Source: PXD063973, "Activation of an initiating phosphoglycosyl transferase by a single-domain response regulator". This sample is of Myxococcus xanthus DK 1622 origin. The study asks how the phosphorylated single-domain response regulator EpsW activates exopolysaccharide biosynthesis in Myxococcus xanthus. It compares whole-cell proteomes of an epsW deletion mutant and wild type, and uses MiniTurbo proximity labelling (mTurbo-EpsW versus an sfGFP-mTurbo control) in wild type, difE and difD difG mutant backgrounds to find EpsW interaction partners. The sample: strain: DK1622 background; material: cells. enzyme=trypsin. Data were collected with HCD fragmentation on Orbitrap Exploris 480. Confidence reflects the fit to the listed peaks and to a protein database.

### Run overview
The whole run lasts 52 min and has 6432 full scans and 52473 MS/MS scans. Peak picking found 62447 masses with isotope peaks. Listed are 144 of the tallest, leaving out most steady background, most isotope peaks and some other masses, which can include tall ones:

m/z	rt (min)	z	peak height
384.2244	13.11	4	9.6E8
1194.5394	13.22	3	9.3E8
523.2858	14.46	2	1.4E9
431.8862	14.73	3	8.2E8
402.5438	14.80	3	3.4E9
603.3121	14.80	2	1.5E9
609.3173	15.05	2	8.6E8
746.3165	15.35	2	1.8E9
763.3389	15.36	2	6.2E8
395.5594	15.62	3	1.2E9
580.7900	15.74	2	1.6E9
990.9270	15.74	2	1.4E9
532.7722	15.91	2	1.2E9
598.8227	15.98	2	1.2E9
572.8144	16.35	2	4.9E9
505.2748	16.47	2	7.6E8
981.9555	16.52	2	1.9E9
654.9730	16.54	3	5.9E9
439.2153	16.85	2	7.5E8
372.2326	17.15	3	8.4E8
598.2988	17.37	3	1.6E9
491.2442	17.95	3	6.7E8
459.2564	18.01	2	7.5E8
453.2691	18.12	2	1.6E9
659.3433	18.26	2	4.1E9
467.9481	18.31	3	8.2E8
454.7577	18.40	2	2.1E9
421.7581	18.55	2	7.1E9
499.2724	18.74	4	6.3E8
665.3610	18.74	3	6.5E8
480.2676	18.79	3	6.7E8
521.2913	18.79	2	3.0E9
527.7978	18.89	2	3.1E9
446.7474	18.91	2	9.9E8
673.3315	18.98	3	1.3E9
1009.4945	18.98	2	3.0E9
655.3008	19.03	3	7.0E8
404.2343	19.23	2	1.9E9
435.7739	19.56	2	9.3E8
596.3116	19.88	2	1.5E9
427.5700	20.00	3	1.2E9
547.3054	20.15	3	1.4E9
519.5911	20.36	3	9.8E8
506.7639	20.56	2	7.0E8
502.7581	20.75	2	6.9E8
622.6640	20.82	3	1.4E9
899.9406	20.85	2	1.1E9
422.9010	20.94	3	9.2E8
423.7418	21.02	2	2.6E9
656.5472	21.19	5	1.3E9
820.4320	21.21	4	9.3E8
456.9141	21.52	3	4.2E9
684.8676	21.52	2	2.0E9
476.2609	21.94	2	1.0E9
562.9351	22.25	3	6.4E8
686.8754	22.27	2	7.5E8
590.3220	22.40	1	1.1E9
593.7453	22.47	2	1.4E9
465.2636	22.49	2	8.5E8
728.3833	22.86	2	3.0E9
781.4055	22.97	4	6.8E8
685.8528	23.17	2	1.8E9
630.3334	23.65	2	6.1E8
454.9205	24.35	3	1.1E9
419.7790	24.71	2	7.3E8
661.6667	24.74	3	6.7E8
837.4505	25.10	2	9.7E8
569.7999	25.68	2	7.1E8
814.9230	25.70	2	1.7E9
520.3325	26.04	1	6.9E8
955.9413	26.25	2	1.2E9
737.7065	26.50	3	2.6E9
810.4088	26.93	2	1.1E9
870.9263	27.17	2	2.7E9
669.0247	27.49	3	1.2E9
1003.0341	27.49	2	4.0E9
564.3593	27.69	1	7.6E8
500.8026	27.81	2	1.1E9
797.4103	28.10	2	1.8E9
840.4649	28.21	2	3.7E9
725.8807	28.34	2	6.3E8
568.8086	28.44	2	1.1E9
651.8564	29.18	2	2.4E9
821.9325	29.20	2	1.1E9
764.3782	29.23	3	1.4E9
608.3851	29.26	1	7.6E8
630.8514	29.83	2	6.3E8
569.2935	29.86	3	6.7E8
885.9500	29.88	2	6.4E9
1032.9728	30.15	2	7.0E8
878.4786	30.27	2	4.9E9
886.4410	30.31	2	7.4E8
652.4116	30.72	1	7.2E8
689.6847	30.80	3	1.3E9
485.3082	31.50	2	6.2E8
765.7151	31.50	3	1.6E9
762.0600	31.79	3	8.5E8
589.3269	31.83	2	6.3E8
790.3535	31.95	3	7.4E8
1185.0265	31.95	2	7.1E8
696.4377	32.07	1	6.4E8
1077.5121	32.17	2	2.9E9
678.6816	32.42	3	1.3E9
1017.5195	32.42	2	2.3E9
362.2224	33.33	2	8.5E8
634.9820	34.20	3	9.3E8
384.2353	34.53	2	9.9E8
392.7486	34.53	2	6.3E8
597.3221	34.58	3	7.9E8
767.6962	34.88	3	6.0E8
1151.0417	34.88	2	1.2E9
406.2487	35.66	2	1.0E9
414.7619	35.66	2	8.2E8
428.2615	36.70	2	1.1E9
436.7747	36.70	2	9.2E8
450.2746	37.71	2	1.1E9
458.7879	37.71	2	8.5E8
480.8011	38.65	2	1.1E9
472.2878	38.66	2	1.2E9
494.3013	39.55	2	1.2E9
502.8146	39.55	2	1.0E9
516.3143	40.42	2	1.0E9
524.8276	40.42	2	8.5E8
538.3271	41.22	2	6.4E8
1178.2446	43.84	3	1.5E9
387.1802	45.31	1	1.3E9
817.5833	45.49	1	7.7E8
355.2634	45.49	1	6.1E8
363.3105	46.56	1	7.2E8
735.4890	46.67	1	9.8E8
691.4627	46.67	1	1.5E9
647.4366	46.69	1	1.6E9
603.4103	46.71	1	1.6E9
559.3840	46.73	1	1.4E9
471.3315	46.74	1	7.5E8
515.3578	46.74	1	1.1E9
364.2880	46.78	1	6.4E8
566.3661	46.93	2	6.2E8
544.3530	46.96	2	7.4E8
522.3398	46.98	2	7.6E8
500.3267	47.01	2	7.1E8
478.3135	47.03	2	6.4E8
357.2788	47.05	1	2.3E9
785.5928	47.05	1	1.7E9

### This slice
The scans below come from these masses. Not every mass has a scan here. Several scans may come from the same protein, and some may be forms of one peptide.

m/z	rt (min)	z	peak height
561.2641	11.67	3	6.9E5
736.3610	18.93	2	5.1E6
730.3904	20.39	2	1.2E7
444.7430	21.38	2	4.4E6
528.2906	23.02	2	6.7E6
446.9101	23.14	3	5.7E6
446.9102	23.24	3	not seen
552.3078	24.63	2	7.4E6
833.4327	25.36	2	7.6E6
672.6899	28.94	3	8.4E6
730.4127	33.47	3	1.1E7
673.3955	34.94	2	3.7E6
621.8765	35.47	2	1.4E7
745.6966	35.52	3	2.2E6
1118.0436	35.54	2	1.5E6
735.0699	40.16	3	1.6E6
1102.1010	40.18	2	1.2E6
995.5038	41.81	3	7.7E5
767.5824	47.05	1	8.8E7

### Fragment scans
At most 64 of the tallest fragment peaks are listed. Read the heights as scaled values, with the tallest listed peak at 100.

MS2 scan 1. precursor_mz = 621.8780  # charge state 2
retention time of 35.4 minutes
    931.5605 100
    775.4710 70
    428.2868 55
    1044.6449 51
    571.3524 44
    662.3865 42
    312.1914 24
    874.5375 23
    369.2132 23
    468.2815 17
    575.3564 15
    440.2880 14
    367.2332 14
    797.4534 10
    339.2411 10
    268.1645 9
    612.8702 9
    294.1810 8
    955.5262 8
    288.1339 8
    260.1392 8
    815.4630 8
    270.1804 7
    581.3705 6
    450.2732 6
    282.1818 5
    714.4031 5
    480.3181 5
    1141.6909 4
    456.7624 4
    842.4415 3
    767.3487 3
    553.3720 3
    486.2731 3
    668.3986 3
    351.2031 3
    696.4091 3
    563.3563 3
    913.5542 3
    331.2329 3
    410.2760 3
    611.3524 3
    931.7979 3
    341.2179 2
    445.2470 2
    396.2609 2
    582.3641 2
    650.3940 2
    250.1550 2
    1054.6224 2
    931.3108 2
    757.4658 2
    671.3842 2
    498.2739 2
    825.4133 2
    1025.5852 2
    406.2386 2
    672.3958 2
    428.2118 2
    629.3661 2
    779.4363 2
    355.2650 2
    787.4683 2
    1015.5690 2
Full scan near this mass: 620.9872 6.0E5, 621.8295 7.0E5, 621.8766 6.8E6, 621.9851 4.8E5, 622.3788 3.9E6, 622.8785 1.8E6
Best candidate: TPLGVLSFPLAK
P(correct): 65%
Close rivals: TPIGVLSFPLAK 30%
Source protein: Late embryogenesis abundant-like protein (MXAN_6829, Q1CXC7)
Annotated peaks, taking the likeliest candidate:
int PLG	268.1645
int LGV	270.1804
int PLA	282.1818
b3-H2O+	294.1810
b3+	312.1914
y3+	331.2329
a4+	341.2179
b4-H2O+	351.2031
int PLGV	367.2332
b4+	369.2132
y4-H2O+	410.2760
y4+	428.2868
a5+	440.2880
int LSFP	445.2470
b5-H2O+	450.2732
b5+	468.2815
int PLGVL	480.3181
a6+	553.3720
b6-H2O+	563.3563
y11++	571.3524
y5+	575.3564
b6+	581.3705
precursor-H2O++	612.8702
y6+	662.3865
b7+	668.3986
y7-H2O+	757.4658
y7+	775.4710
a8+	787.4683
b8-H2O+	797.4534
b8+	815.4630
y8+	874.5375
y9-H2O+	913.5542
y9+	931.5605
y10+	1044.6449
y11+	1141.6909

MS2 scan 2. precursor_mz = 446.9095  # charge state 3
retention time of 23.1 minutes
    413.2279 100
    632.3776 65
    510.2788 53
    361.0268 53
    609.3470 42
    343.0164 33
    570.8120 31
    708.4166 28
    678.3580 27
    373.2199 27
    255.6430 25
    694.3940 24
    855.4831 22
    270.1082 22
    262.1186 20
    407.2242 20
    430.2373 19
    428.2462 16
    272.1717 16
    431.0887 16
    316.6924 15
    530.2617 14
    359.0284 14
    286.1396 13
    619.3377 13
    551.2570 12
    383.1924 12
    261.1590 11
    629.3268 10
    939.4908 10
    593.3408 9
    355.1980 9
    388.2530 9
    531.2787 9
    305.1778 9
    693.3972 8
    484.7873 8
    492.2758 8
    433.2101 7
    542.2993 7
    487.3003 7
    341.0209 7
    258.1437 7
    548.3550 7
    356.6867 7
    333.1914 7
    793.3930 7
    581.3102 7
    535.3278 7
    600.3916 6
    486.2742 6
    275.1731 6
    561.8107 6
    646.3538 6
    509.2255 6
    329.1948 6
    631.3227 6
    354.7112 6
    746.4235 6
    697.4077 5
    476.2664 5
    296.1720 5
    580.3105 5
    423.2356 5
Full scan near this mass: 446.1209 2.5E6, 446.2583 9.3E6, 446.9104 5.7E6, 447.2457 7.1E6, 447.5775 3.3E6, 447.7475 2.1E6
Best candidate: TPGDIFVVHTPR
P(correct): 99%
Source protein: Hypothetical adventurous gliding motility protein AgmN (agmN, Q1DBP8)
Annotated peaks:
y4++	255.6430
int PGD	270.1082
y2+	272.1717
int GDI	286.1396
y5-H2O++	296.1720
y5++	305.1778
y6++	354.7112
y3+	373.2199
int PGDI	383.1924
y11+++	413.2279
y7++	428.2462
int GDIF	433.2101
y8++	484.7873
y4+	510.2788
int PGDIF	530.2617
y9++	542.2993
y10-H2O++	561.8107
y10++	570.8120
y5+	609.3470
y11++	619.3377
int PGDIFV	629.3268
y6+	708.4166
y7+	855.4831

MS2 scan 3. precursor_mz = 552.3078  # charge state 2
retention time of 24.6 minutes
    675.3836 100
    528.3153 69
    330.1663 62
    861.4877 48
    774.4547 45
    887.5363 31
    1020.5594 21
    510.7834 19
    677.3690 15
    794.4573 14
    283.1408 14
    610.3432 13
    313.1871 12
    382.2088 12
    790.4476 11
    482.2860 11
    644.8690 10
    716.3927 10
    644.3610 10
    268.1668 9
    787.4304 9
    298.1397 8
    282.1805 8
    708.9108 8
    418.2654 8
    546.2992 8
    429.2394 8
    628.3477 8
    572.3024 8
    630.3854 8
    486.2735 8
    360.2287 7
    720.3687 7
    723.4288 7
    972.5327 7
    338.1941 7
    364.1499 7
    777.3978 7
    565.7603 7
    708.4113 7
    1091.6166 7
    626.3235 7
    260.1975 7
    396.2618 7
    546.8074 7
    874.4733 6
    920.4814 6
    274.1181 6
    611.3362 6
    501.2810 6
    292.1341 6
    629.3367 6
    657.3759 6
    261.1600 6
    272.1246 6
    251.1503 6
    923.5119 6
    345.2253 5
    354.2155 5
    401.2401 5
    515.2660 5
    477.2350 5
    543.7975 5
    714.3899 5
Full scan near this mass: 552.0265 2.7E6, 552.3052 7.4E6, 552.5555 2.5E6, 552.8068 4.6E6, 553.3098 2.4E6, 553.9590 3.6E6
Best candidate: SELVFPANVK
P(correct): 99%
Source protein: Late embryogenesis abundant-like protein (MXAN_6829, Q1CXC7)
Annotated peaks:
int PAN	283.1408
b3+	330.1663
y6++	338.1941
y3+	360.2287
int PANV	382.2088
a4+	401.2401
b4+	429.2394
y5+	528.3153
precursor-NH3++	543.7975
y6+	675.3836
y7+	774.4547
y8+	887.5363

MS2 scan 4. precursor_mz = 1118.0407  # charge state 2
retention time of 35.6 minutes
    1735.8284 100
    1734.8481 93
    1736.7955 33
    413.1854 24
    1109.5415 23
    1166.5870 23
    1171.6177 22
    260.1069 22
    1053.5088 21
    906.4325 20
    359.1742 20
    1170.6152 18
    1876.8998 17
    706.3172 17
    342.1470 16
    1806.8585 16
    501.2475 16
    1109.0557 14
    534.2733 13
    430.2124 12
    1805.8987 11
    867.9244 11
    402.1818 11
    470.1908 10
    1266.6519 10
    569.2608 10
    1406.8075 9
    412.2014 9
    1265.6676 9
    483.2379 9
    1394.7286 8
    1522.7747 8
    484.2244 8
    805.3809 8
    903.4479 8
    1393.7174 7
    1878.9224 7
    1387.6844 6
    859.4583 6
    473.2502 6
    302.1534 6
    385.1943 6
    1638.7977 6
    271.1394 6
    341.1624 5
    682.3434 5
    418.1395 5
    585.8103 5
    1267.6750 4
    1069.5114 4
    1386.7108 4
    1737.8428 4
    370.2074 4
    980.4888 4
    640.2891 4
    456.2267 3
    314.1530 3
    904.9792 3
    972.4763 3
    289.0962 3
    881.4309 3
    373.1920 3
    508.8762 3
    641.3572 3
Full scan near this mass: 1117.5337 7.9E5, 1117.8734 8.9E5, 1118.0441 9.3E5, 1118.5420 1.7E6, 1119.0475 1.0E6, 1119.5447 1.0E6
Best candidate: QMVAAPDEQVLFTVGDMEVR
P(correct): 99%
Source protein: Hypothetical adventurous gliding motility protein AgmN (agmN, Q1DBP8)
Annotated peaks:
b2+	260.1069
int MVA	302.1534
b3-H2O+	341.1624
b3-NH3+	342.1470
b3+	359.1742
int MVAA	373.1920
b4-H2O+	412.2014
b4-NH3+	413.1854
b4+	430.2124
int PDEQ	470.1908
b5-H2O+	483.2379
b5-NH3+	484.2244
b5+	501.2475
y4+	534.2733
int PDEQV	569.2608
int PDEQVL	682.3434
y6+	706.3172
y7+	805.3809
y15++	867.9244
y16++	903.4479
y8+	906.4325
y9+	1053.5088
b10+	1069.5114
precursor-H2O++	1109.0557
precursor-NH3++	1109.5415
y10+	1166.5870
y11+	1265.6676
y12+	1393.7174
y12+ 13C	1394.7286
y13+	1522.7747
y15+	1734.8481
y16+	1805.8987
y17+	1876.8998

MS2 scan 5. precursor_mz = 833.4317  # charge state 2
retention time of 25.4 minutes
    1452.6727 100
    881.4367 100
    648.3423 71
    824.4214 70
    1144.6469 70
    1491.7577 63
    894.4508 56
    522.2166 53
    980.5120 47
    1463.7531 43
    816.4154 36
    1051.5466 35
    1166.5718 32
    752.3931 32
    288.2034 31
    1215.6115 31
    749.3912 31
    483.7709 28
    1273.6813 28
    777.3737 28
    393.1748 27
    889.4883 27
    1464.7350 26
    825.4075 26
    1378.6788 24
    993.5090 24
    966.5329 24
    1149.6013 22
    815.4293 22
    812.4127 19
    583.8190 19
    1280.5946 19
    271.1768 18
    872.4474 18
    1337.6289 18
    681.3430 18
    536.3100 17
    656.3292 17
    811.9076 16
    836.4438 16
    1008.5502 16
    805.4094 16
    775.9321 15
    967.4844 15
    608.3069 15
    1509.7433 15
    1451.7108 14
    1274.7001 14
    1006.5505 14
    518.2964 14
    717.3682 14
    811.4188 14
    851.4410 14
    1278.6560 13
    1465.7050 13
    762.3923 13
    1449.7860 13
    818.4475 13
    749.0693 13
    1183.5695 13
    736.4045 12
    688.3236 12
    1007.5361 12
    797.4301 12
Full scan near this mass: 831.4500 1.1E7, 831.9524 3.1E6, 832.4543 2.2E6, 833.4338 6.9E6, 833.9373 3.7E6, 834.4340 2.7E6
Best candidate: no confident match

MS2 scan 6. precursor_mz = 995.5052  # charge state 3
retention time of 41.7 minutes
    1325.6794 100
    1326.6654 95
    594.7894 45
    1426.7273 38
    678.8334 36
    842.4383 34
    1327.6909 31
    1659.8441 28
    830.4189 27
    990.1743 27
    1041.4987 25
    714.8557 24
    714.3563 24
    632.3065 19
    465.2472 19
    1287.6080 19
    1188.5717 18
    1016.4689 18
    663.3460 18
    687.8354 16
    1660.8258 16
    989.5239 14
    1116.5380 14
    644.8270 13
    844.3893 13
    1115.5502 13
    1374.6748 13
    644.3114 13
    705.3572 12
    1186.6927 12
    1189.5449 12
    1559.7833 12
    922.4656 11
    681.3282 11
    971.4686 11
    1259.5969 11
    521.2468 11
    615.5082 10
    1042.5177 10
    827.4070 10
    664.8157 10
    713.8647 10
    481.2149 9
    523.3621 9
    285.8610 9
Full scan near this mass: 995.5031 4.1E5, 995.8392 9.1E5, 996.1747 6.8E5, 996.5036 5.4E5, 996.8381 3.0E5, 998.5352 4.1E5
Best candidate: AVSEGDRSPAAFVSALTPIVTAYTDGFNK
P(correct): 90%
Source protein: Hypothetical adventurous gliding motility protein AgmN (agmN, Q1DBP8)
Annotated peaks:
y4+	465.2472
b11++	521.2468
b12++	594.7894
b13++	644.3114
y12++	663.3460
b14-H2O++	678.8334
y6+	681.3282
b14++	687.8354
y13-NH3++	705.3572
y13++	713.8647
b15-H2O++	714.3563
b15-H2O++ 13C	714.8557
b17++	830.4189
y7+	844.3893
y9+	1016.4689
b11+	1041.4987
y10+	1115.5502
b12+	1188.5717
y12+	1325.6794
b14+	1374.6748
y13+	1426.7273
b17+	1659.8441

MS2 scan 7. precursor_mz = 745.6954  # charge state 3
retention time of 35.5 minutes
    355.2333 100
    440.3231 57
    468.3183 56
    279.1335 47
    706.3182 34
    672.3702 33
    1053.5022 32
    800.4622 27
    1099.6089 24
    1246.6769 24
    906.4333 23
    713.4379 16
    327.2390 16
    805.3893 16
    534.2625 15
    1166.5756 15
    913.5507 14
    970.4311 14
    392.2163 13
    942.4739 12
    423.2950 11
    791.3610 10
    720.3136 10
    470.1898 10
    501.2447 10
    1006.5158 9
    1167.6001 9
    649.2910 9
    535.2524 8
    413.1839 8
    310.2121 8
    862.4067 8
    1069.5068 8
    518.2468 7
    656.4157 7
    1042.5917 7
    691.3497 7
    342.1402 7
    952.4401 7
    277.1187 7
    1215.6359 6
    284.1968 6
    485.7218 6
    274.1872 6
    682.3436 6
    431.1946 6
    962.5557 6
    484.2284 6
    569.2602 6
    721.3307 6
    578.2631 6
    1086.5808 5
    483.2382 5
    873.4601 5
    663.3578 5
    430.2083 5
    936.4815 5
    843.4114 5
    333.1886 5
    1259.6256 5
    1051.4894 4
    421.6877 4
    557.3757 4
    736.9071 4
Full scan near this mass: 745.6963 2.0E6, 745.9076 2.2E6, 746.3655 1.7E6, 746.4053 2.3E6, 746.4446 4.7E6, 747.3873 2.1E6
Same neutral mass as scan 4, in a different charge state and at about the same time. The peaks in common include that scan's b5+, b10+, y4+, y6+, y7+, y8+, y9+ and y10+.
Best candidate: QMVAAPDEQVLFTVGDMEVR
P(correct): 99%
Source protein: Hypothetical adventurous gliding motility protein AgmN (agmN, Q1DBP8)
Annotated peaks:
y2+	274.1872
b4-NH3+	413.1839
b4+	430.2083
int PDEQ	470.1898
b5-H2O+	483.2382
b5-NH3+	484.2284
b5+	501.2447
y9-H2O++	518.2468
y4+	534.2625
y5+	649.2910
int PDEQVL	682.3436
y6+	706.3182
y7+	805.3893
y8+	906.4333
b9+	970.4311
b10-H2O+	1051.4894
y9+	1053.5022
b10+	1069.5068
y10+	1166.5756

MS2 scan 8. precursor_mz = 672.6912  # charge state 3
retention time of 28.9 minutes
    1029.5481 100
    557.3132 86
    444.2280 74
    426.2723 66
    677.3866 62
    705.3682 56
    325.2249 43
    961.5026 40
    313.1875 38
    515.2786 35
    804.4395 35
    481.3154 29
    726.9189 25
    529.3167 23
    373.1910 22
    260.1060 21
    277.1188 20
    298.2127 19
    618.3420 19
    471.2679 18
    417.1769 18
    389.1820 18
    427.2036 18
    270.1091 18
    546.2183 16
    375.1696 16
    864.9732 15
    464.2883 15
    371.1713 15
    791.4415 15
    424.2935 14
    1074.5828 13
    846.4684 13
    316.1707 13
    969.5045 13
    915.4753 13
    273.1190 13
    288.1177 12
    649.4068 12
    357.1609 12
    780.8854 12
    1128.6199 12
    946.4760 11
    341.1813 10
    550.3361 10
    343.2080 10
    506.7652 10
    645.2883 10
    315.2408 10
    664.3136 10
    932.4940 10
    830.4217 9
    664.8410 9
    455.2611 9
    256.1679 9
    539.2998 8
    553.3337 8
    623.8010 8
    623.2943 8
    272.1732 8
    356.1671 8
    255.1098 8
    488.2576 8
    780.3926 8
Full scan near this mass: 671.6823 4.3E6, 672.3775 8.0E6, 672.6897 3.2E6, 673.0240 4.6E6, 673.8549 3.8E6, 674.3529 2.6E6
Best candidate: EGTFEVPKVPQVSFQAPR
P(correct): 99%
Source protein: Late embryogenesis abundant-like protein (MXAN_6829, Q1CXC7)
Annotated peaks:
b3-H2O+	270.1091
y2+	272.1732
b3+	288.1177
int VPK	325.2249
y3+	343.2080
b4-H2O+	417.1769
int VPKV	424.2935
int FQAP	444.2280
y4+	471.2679
y9-NH3++	506.7652
y9++	515.2786
b5-H2O+	546.2183
int PKVPQ	550.3361
y5+	618.3420
b6-H2O+	645.2883
int PKVPQV	649.4068
y12++	677.3866
y6+	705.3682
y13++	726.9189
y14++	791.4415
y7+	804.4395
y15++	864.9732
y8-NH3+	915.4753
y8+	932.4940
b9-H2O+	969.5045
y9+	1029.5481
y10+	1128.6199

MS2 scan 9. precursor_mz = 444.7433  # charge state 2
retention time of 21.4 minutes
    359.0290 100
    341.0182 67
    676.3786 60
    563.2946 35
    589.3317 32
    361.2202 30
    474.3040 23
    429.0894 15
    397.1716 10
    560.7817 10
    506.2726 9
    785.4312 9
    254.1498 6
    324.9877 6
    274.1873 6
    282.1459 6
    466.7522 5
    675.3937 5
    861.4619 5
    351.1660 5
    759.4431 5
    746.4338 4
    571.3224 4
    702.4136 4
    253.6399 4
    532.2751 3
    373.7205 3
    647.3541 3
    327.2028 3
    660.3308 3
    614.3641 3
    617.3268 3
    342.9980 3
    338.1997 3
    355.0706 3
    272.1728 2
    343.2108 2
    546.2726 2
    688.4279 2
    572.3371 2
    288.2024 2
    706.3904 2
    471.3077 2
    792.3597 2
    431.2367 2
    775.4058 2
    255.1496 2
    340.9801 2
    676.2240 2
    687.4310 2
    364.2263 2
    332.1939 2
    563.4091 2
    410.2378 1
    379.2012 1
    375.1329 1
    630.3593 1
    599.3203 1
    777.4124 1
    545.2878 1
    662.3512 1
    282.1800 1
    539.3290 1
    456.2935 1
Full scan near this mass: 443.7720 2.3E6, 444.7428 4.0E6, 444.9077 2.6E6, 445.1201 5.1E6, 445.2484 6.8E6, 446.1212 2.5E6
Best candidate: EGLDLSVR
P(correct): 99%
Source protein: Hypothetical adventurous gliding motility protein AgmN (agmN, Q1DBP8)
Annotated peaks:
y2+	274.1873
b3-H2O+	282.1459
y3-H2O+	343.2108
y3+	361.2202
b4-H2O+	397.1716
y4-H2O+	456.2935
y4+	474.3040
y5-H2O+	571.3224
y5+	589.3317
y6+	702.4136
y7+	759.4431

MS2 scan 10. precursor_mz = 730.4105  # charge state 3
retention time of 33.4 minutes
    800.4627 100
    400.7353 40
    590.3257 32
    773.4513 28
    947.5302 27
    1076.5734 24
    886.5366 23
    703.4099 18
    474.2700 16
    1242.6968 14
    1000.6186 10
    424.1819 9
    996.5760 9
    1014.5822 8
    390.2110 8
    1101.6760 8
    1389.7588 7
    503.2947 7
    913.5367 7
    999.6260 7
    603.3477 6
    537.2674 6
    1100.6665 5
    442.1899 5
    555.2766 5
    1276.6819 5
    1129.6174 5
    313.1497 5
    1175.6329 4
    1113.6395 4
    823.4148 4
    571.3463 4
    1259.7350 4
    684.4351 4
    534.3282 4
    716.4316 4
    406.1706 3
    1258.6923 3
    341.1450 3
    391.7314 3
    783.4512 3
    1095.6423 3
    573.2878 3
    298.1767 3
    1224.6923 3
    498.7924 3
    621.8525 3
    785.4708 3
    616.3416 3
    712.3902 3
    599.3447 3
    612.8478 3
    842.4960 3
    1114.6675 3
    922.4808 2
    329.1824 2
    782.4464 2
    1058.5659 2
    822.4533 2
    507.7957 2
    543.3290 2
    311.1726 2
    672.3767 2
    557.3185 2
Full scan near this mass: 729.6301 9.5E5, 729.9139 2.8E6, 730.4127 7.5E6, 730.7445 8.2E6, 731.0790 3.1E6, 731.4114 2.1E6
Best candidate: IKDITLTGATVEFPLSITNR
P(correct): 99%
Source protein: Late embryogenesis abundant-like protein (MXAN_6829, Q1CXC7)
Annotated peaks:
int PLS	298.1767
int ITN-H2O	311.1726
int ITN	329.1824
y3+	390.2110
y7-H2O++	391.7314
y7++	400.7353
y8++	474.2700
b10-H2O++	498.7924
y4+	503.2947
b10++	507.7957
b5+	571.3463
y5+	590.3257
b12-H2O++	612.8478
b12++	621.8525
b6+	684.4351
y6+	703.4099
y7-H2O+	782.4464
b7+	785.4708
y7+	800.4627
b8+	842.4960
b9+	913.5367
y8+	947.5302
b10-H2O+	996.5760
b10+	1014.5822
y9-H2O+	1058.5659
y9+	1076.5734
b11-H2O+	1095.6423
b11+	1113.6395
y10+	1175.6329
b12-H2O+	1224.6923
b12+	1242.6968
y11-H2O+	1258.6923
y11+	1276.6819
b13+	1389.7588
Likely also present: EAGTTILGLSEVIR [z=2] - b6+ 573.2878, y5+ 603.3477, y6+ 716.4316, y7+ 773.4513, y8+ 886.5366, y9+ 999.6260, y10+ 1100.6665

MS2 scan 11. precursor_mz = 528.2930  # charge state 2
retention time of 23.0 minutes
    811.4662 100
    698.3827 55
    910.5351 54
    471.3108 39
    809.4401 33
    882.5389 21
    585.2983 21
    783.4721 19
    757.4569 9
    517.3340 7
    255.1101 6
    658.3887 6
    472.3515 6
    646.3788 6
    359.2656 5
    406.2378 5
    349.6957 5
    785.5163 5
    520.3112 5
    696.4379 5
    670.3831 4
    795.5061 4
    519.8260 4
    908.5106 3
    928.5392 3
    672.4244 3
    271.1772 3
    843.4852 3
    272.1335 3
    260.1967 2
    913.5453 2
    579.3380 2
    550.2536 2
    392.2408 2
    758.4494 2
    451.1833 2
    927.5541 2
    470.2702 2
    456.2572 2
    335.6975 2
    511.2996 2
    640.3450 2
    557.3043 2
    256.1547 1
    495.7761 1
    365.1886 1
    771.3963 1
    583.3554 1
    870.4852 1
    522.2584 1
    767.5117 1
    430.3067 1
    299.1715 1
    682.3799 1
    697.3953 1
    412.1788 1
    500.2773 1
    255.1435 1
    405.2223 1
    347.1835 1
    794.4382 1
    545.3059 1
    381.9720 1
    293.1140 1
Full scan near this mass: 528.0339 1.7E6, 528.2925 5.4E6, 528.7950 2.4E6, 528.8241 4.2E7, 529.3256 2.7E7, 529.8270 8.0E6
Best candidate: FVYESAVLK
P(correct): 90%
Source protein: Hypothetical adventurous gliding motility protein AgmN (agmN, Q1DBP8)
Annotated peaks:
y2+	260.1967
y3+	359.2656
y7++	405.2223
y4+	430.3067
y5+	517.3340
y6+	646.3788
y7+	809.4401
y8+	908.5106

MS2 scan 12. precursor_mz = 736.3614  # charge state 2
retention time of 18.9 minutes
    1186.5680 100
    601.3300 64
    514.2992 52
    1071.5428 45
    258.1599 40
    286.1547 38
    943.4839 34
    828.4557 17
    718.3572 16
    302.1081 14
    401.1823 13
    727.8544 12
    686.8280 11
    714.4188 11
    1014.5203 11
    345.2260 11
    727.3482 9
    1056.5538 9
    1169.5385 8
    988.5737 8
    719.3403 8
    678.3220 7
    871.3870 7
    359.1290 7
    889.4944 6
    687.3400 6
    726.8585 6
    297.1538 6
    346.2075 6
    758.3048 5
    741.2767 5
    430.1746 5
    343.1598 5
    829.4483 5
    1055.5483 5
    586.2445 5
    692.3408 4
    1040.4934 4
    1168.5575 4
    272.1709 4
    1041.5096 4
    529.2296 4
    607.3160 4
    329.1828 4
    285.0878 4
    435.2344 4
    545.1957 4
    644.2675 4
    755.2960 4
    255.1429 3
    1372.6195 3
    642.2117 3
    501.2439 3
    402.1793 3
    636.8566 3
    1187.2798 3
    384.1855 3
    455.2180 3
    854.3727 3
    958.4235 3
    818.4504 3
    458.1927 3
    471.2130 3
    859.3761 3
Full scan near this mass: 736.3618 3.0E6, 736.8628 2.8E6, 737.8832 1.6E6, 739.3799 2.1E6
Best candidate: VWDGADNISPAQAK
P(correct): 99%
Source protein: Hypothetical adventurous gliding motility protein AgmN (agmN, Q1DBP8)
Annotated peaks:
a2+	258.1599
b2+	286.1547
int PAQ	297.1538
y3-NH3+	329.1828
int DNI	343.1598
y3+	346.2075
int SPAQ	384.1855
b3+	401.1823
int WDGA	430.1746
y5+	514.2992
y6+	601.3300
b6+	644.2675
y13++	686.8280
y7+	714.4188
precursor-NH3++	727.8544
b7-NH3+	741.2767
b7+	758.3048
y8+	828.4557
b8-NH3+	854.3727
b8+	871.3870
y9+	943.4839
b9+	958.4235
y10+	1014.5203
y11+	1071.5428
y12-H2O+	1168.5575
y12-NH3+	1169.5385
y12+	1186.5680

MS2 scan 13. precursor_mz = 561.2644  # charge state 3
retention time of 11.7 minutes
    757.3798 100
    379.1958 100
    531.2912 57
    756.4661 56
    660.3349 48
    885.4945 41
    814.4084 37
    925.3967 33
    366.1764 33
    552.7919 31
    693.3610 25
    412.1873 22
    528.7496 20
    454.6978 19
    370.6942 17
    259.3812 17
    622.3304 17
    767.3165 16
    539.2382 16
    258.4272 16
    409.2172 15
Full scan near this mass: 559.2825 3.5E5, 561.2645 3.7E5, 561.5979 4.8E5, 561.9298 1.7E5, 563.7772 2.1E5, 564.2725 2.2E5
Best candidate: IEGHTDNTGPEELNR
P(correct): 90%
Source protein: OmpA domain protein (MXAN_6246, Q1CYZ8)
Annotated peaks:
y6++	379.1958
b9-NH3++	454.6978
y4+	531.2912
y5+	660.3349
y6+	757.3798
b7+	767.3165
y7+	814.4084
b9+	925.3967

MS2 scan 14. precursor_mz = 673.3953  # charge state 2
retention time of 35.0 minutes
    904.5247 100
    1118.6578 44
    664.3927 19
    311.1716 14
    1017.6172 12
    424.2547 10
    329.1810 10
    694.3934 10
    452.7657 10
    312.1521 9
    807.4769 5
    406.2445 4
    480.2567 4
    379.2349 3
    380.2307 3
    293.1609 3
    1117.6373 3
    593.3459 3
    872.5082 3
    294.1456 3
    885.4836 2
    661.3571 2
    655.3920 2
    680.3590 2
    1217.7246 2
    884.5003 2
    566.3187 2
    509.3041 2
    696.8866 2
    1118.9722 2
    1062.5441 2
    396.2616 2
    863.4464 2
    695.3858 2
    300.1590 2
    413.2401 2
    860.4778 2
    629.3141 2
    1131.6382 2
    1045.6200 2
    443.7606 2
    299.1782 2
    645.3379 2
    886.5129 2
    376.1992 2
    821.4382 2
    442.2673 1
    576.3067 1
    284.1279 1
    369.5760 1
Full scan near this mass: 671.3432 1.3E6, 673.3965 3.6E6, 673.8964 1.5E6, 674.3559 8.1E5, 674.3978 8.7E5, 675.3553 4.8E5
Best candidate: QVTLPLTISFAR
P(correct): 99%
Source protein: Late embryogenesis abundant-like protein (MXAN_6829, Q1CXC7)
Annotated peaks:
b3-H2O+	311.1716
b3-NH3+	312.1521
b3+	329.1810
y3-NH3+	376.1992
b4-H2O+	424.2547
b4+	442.2673
y8-H2O++	443.7606
y8++	452.7657
y4+	480.2567
y9++	509.3041
y5-NH3+	576.3067
y5+	593.3459
precursor-H2O++	664.3927
y6+	694.3934
y7+	807.4769
y8-H2O+	886.5129
y8+	904.5247
y9+	1017.6172
y10+	1118.6578
y11+	1217.7246

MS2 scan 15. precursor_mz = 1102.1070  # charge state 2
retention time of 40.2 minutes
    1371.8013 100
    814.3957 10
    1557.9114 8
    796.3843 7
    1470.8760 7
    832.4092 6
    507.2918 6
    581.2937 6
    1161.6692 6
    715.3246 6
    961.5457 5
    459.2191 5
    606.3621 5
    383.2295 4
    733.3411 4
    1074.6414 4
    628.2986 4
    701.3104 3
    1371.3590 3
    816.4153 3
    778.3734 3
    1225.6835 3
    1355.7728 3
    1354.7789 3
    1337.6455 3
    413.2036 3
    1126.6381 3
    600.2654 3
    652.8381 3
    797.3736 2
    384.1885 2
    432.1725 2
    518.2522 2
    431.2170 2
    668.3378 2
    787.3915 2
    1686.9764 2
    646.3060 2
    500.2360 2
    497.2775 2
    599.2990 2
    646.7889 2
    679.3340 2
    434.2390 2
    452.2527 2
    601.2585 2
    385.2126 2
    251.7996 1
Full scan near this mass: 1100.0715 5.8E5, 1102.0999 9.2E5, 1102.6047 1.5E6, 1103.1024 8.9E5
Best candidate: LTSESQSVPLSLNQLVNFVK
P(correct): 99%
Source protein: Late embryogenesis abundant-like protein (MXAN_6829, Q1CXC7)
Annotated peaks:
b4-H2O+	413.2036
b4+	431.2170
int SESQ	432.1725
b5-H2O+	500.2360
y4+	507.2918
b5+	518.2522
y5+	606.3621
b6-H2O+	628.2986
b6+	646.3060
b7-H2O+	715.3246
b7+	733.3411
b8-H2O+	814.3957
b8+	832.4092
y8+	961.5457
y9+	1074.6414
y10+	1161.6692
y12-NH3+	1354.7789
y12-NH3+ 13C	1355.7728
y12+	1371.8013
y13+	1470.8760
y14+	1557.9114

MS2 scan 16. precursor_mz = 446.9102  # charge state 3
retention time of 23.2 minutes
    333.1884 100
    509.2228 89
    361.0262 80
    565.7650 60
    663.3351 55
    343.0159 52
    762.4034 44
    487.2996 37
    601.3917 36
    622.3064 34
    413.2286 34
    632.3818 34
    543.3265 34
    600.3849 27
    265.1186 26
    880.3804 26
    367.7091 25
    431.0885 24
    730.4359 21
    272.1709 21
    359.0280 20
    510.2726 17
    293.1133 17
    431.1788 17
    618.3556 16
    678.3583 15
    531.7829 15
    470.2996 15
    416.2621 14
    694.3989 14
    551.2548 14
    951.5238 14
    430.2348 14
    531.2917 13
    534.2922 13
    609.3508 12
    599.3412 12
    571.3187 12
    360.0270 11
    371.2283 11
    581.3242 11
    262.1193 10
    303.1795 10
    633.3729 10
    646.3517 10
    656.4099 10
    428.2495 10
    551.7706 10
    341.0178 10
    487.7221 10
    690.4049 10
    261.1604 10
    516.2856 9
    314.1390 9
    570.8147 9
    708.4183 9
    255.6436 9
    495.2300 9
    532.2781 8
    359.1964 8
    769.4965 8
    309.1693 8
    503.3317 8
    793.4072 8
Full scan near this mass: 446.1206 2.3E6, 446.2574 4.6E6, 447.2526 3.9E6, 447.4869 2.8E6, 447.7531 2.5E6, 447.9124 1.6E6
Same precursor as scan 2 and at about the same time. Recurring here: that scan's y2+, y4+, y4++, y5+, y6+, y7++, y10++ and y11+++.
Best candidate: TPGDIFVVHTPR
P(correct): 85%
Source protein: Hypothetical adventurous gliding motility protein AgmN (agmN, Q1DBP8)
Annotated peaks:
y4++	255.6436
y2+	272.1709
y11+++	413.2286
y7++	428.2495
y4+	510.2726
y10++	570.8147
y10++ 13C	571.3187
y5+	609.3508
y6-H2O+	690.4049
y6+	708.4183

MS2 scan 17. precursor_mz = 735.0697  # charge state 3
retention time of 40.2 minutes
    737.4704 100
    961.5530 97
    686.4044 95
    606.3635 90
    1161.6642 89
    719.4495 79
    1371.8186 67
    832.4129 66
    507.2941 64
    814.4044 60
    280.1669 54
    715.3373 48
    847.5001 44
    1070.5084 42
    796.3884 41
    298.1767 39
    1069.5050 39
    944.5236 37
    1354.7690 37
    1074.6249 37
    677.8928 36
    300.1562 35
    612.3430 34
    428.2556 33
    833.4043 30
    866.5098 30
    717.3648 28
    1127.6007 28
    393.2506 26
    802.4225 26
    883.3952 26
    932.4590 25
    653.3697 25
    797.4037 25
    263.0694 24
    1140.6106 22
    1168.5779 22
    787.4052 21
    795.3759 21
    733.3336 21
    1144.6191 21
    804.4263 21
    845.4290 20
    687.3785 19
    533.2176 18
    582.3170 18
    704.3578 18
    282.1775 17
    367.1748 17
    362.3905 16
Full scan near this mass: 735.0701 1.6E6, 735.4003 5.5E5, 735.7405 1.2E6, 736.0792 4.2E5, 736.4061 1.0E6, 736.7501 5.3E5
The same neutral mass as scan 15, in a different charge state and at about the same time. Recurring here: that scan's b7+, b8+, y4+, y5+, y8+, y9+, y10+ and y12+.
Best candidate: LTSESQSVPLSLNQLVNFVK
P(correct): 99%
Source protein: Late embryogenesis abundant-like protein (MXAN_6829, Q1CXC7)
Annotated peaks:
int PLS-H2O	280.1669
int PLS	298.1767
y3+	393.2506
y4+	507.2941
y5+	606.3635
y12-NH3++	677.8928
y12++	686.4044
b7-H2O+	715.3373
y6+	719.4495
b7+	733.3336
b8-H2O+	814.4044
b8+	832.4129
y7+	847.5001
y8-NH3+	944.5236
y8+	961.5530
y9+	1074.6249
y10-NH3+	1144.6191
y10+	1161.6642
y12-NH3+	1354.7690
y12+	1371.8186

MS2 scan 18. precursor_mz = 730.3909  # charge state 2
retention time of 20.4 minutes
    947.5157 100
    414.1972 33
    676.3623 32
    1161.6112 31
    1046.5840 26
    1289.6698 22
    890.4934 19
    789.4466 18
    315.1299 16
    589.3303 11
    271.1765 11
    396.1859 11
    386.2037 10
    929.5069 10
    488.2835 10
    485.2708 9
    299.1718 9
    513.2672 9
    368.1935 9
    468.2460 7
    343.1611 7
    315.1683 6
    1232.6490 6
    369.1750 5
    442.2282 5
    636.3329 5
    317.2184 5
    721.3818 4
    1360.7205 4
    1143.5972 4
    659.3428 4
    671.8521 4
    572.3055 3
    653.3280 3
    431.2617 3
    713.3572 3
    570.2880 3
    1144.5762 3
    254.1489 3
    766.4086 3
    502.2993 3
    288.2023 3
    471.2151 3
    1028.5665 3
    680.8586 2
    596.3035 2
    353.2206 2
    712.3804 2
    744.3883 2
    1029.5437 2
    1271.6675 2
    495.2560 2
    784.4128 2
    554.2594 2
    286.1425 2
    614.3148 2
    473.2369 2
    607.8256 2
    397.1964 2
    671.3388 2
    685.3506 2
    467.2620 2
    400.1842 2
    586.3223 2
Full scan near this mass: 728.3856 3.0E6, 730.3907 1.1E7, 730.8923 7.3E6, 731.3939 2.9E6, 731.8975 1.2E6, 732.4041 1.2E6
Best candidate: VAGADVGTLSTGNLGK
P(correct): 99%
Source protein: Late embryogenesis abundant-like protein (MXAN_6829, Q1CXC7)
Annotated peaks:
a4+	271.1765
b4+	299.1718
int AGAD	315.1299
y3+	317.2184
int GADV	343.1611
a5+	386.2037
b5-H2O+	396.1859
b5+	414.1972
y4+	431.2617
a6+	485.2708
y5+	488.2835
b6-H2O+	495.2560
b6+	513.2672
b7+	570.2880
y6-NH3+	572.3055
y6+	589.3303
y13-H2O++	607.8256
y14-H2O++	636.3329
b8-H2O+	653.3280
b8+	671.3388
y15-H2O++	671.8521
y7+	676.3623
y15++	680.8586
precursor-H2O++	721.3818
b9-H2O+	766.4086
b9+	784.4128
y8+	789.4466
y9+	890.4934
y10-H2O+	929.5069
y10+	947.5157
y11-H2O+	1028.5665
y11+	1046.5840
y12-H2O+	1143.5972
y12-NH3+	1144.5762
y12+	1161.6112
y13+	1232.6490
y14-H2O+	1271.6675
y14+	1289.6698

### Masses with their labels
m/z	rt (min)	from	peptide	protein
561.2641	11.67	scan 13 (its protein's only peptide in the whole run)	IEGHTDNTGPEELNR	OmpA domain protein (Q1CYZ8) (rests on one peptide)
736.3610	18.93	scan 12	VWDGADNISPAQAK	agmN
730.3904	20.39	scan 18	VAGADVGTLSTGNLGK	Late embryogenesis abundant-like protein (Q1CXC7)
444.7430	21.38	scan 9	EGLDLSVR	agmN
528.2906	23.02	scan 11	FVYESAVLK	agmN
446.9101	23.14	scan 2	TPGDIFVVHTPR	agmN
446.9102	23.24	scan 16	TPGDIFVVHTPR	agmN
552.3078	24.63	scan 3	SELVFPANVK	Late embryogenesis abundant-like protein (Q1CXC7)
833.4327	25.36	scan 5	not assigned	-
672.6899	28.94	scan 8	EGTFEVPKVPQVSFQAPR	Late embryogenesis abundant-like protein (Q1CXC7)
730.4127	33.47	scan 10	IKDITLTGATVEFPLSITNR	Late embryogenesis abundant-like protein (Q1CXC7)
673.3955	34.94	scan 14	QVTLPLTISFAR	Late embryogenesis abundant-like protein (Q1CXC7)
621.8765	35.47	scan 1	TPLGVLSFPLAK (I or L uncertain)	Late embryogenesis abundant-like protein (Q1CXC7)
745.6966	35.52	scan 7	QMVAAPDEQVLFTVGDMEVR	agmN
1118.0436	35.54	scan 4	QMVAAPDEQVLFTVGDMEVR	agmN
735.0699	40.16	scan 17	LTSESQSVPLSLNQLVNFVK	Late embryogenesis abundant-like protein (Q1CXC7)
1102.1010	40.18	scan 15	LTSESQSVPLSLNQLVNFVK	Late embryogenesis abundant-like protein (Q1CXC7)
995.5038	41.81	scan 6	AVSEGDRSPAAFVSALTPIVTAYTDGFNK	agmN
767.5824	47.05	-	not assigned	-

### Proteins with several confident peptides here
- Scans 1, 3, 8, 10, 14, 15, 17 and 18: 7 peptides of Late embryogenesis abundant-like protein (MXAN_6829, Q1CXC7). These scans cover residues 78-87, 116-165, 181-196, 204-215 and 237-256 of its 256 residues.
- Scans 2, 4, 6, 7, 9, 11, 12 and 16: 6 peptides of Hypothetical adventurous gliding motility protein AgmN (agmN, Q1DBP8). These scans cover residues 4-15, 129-148, 195-203, 374-381, 399-412 and 428-456 of its 513 residues.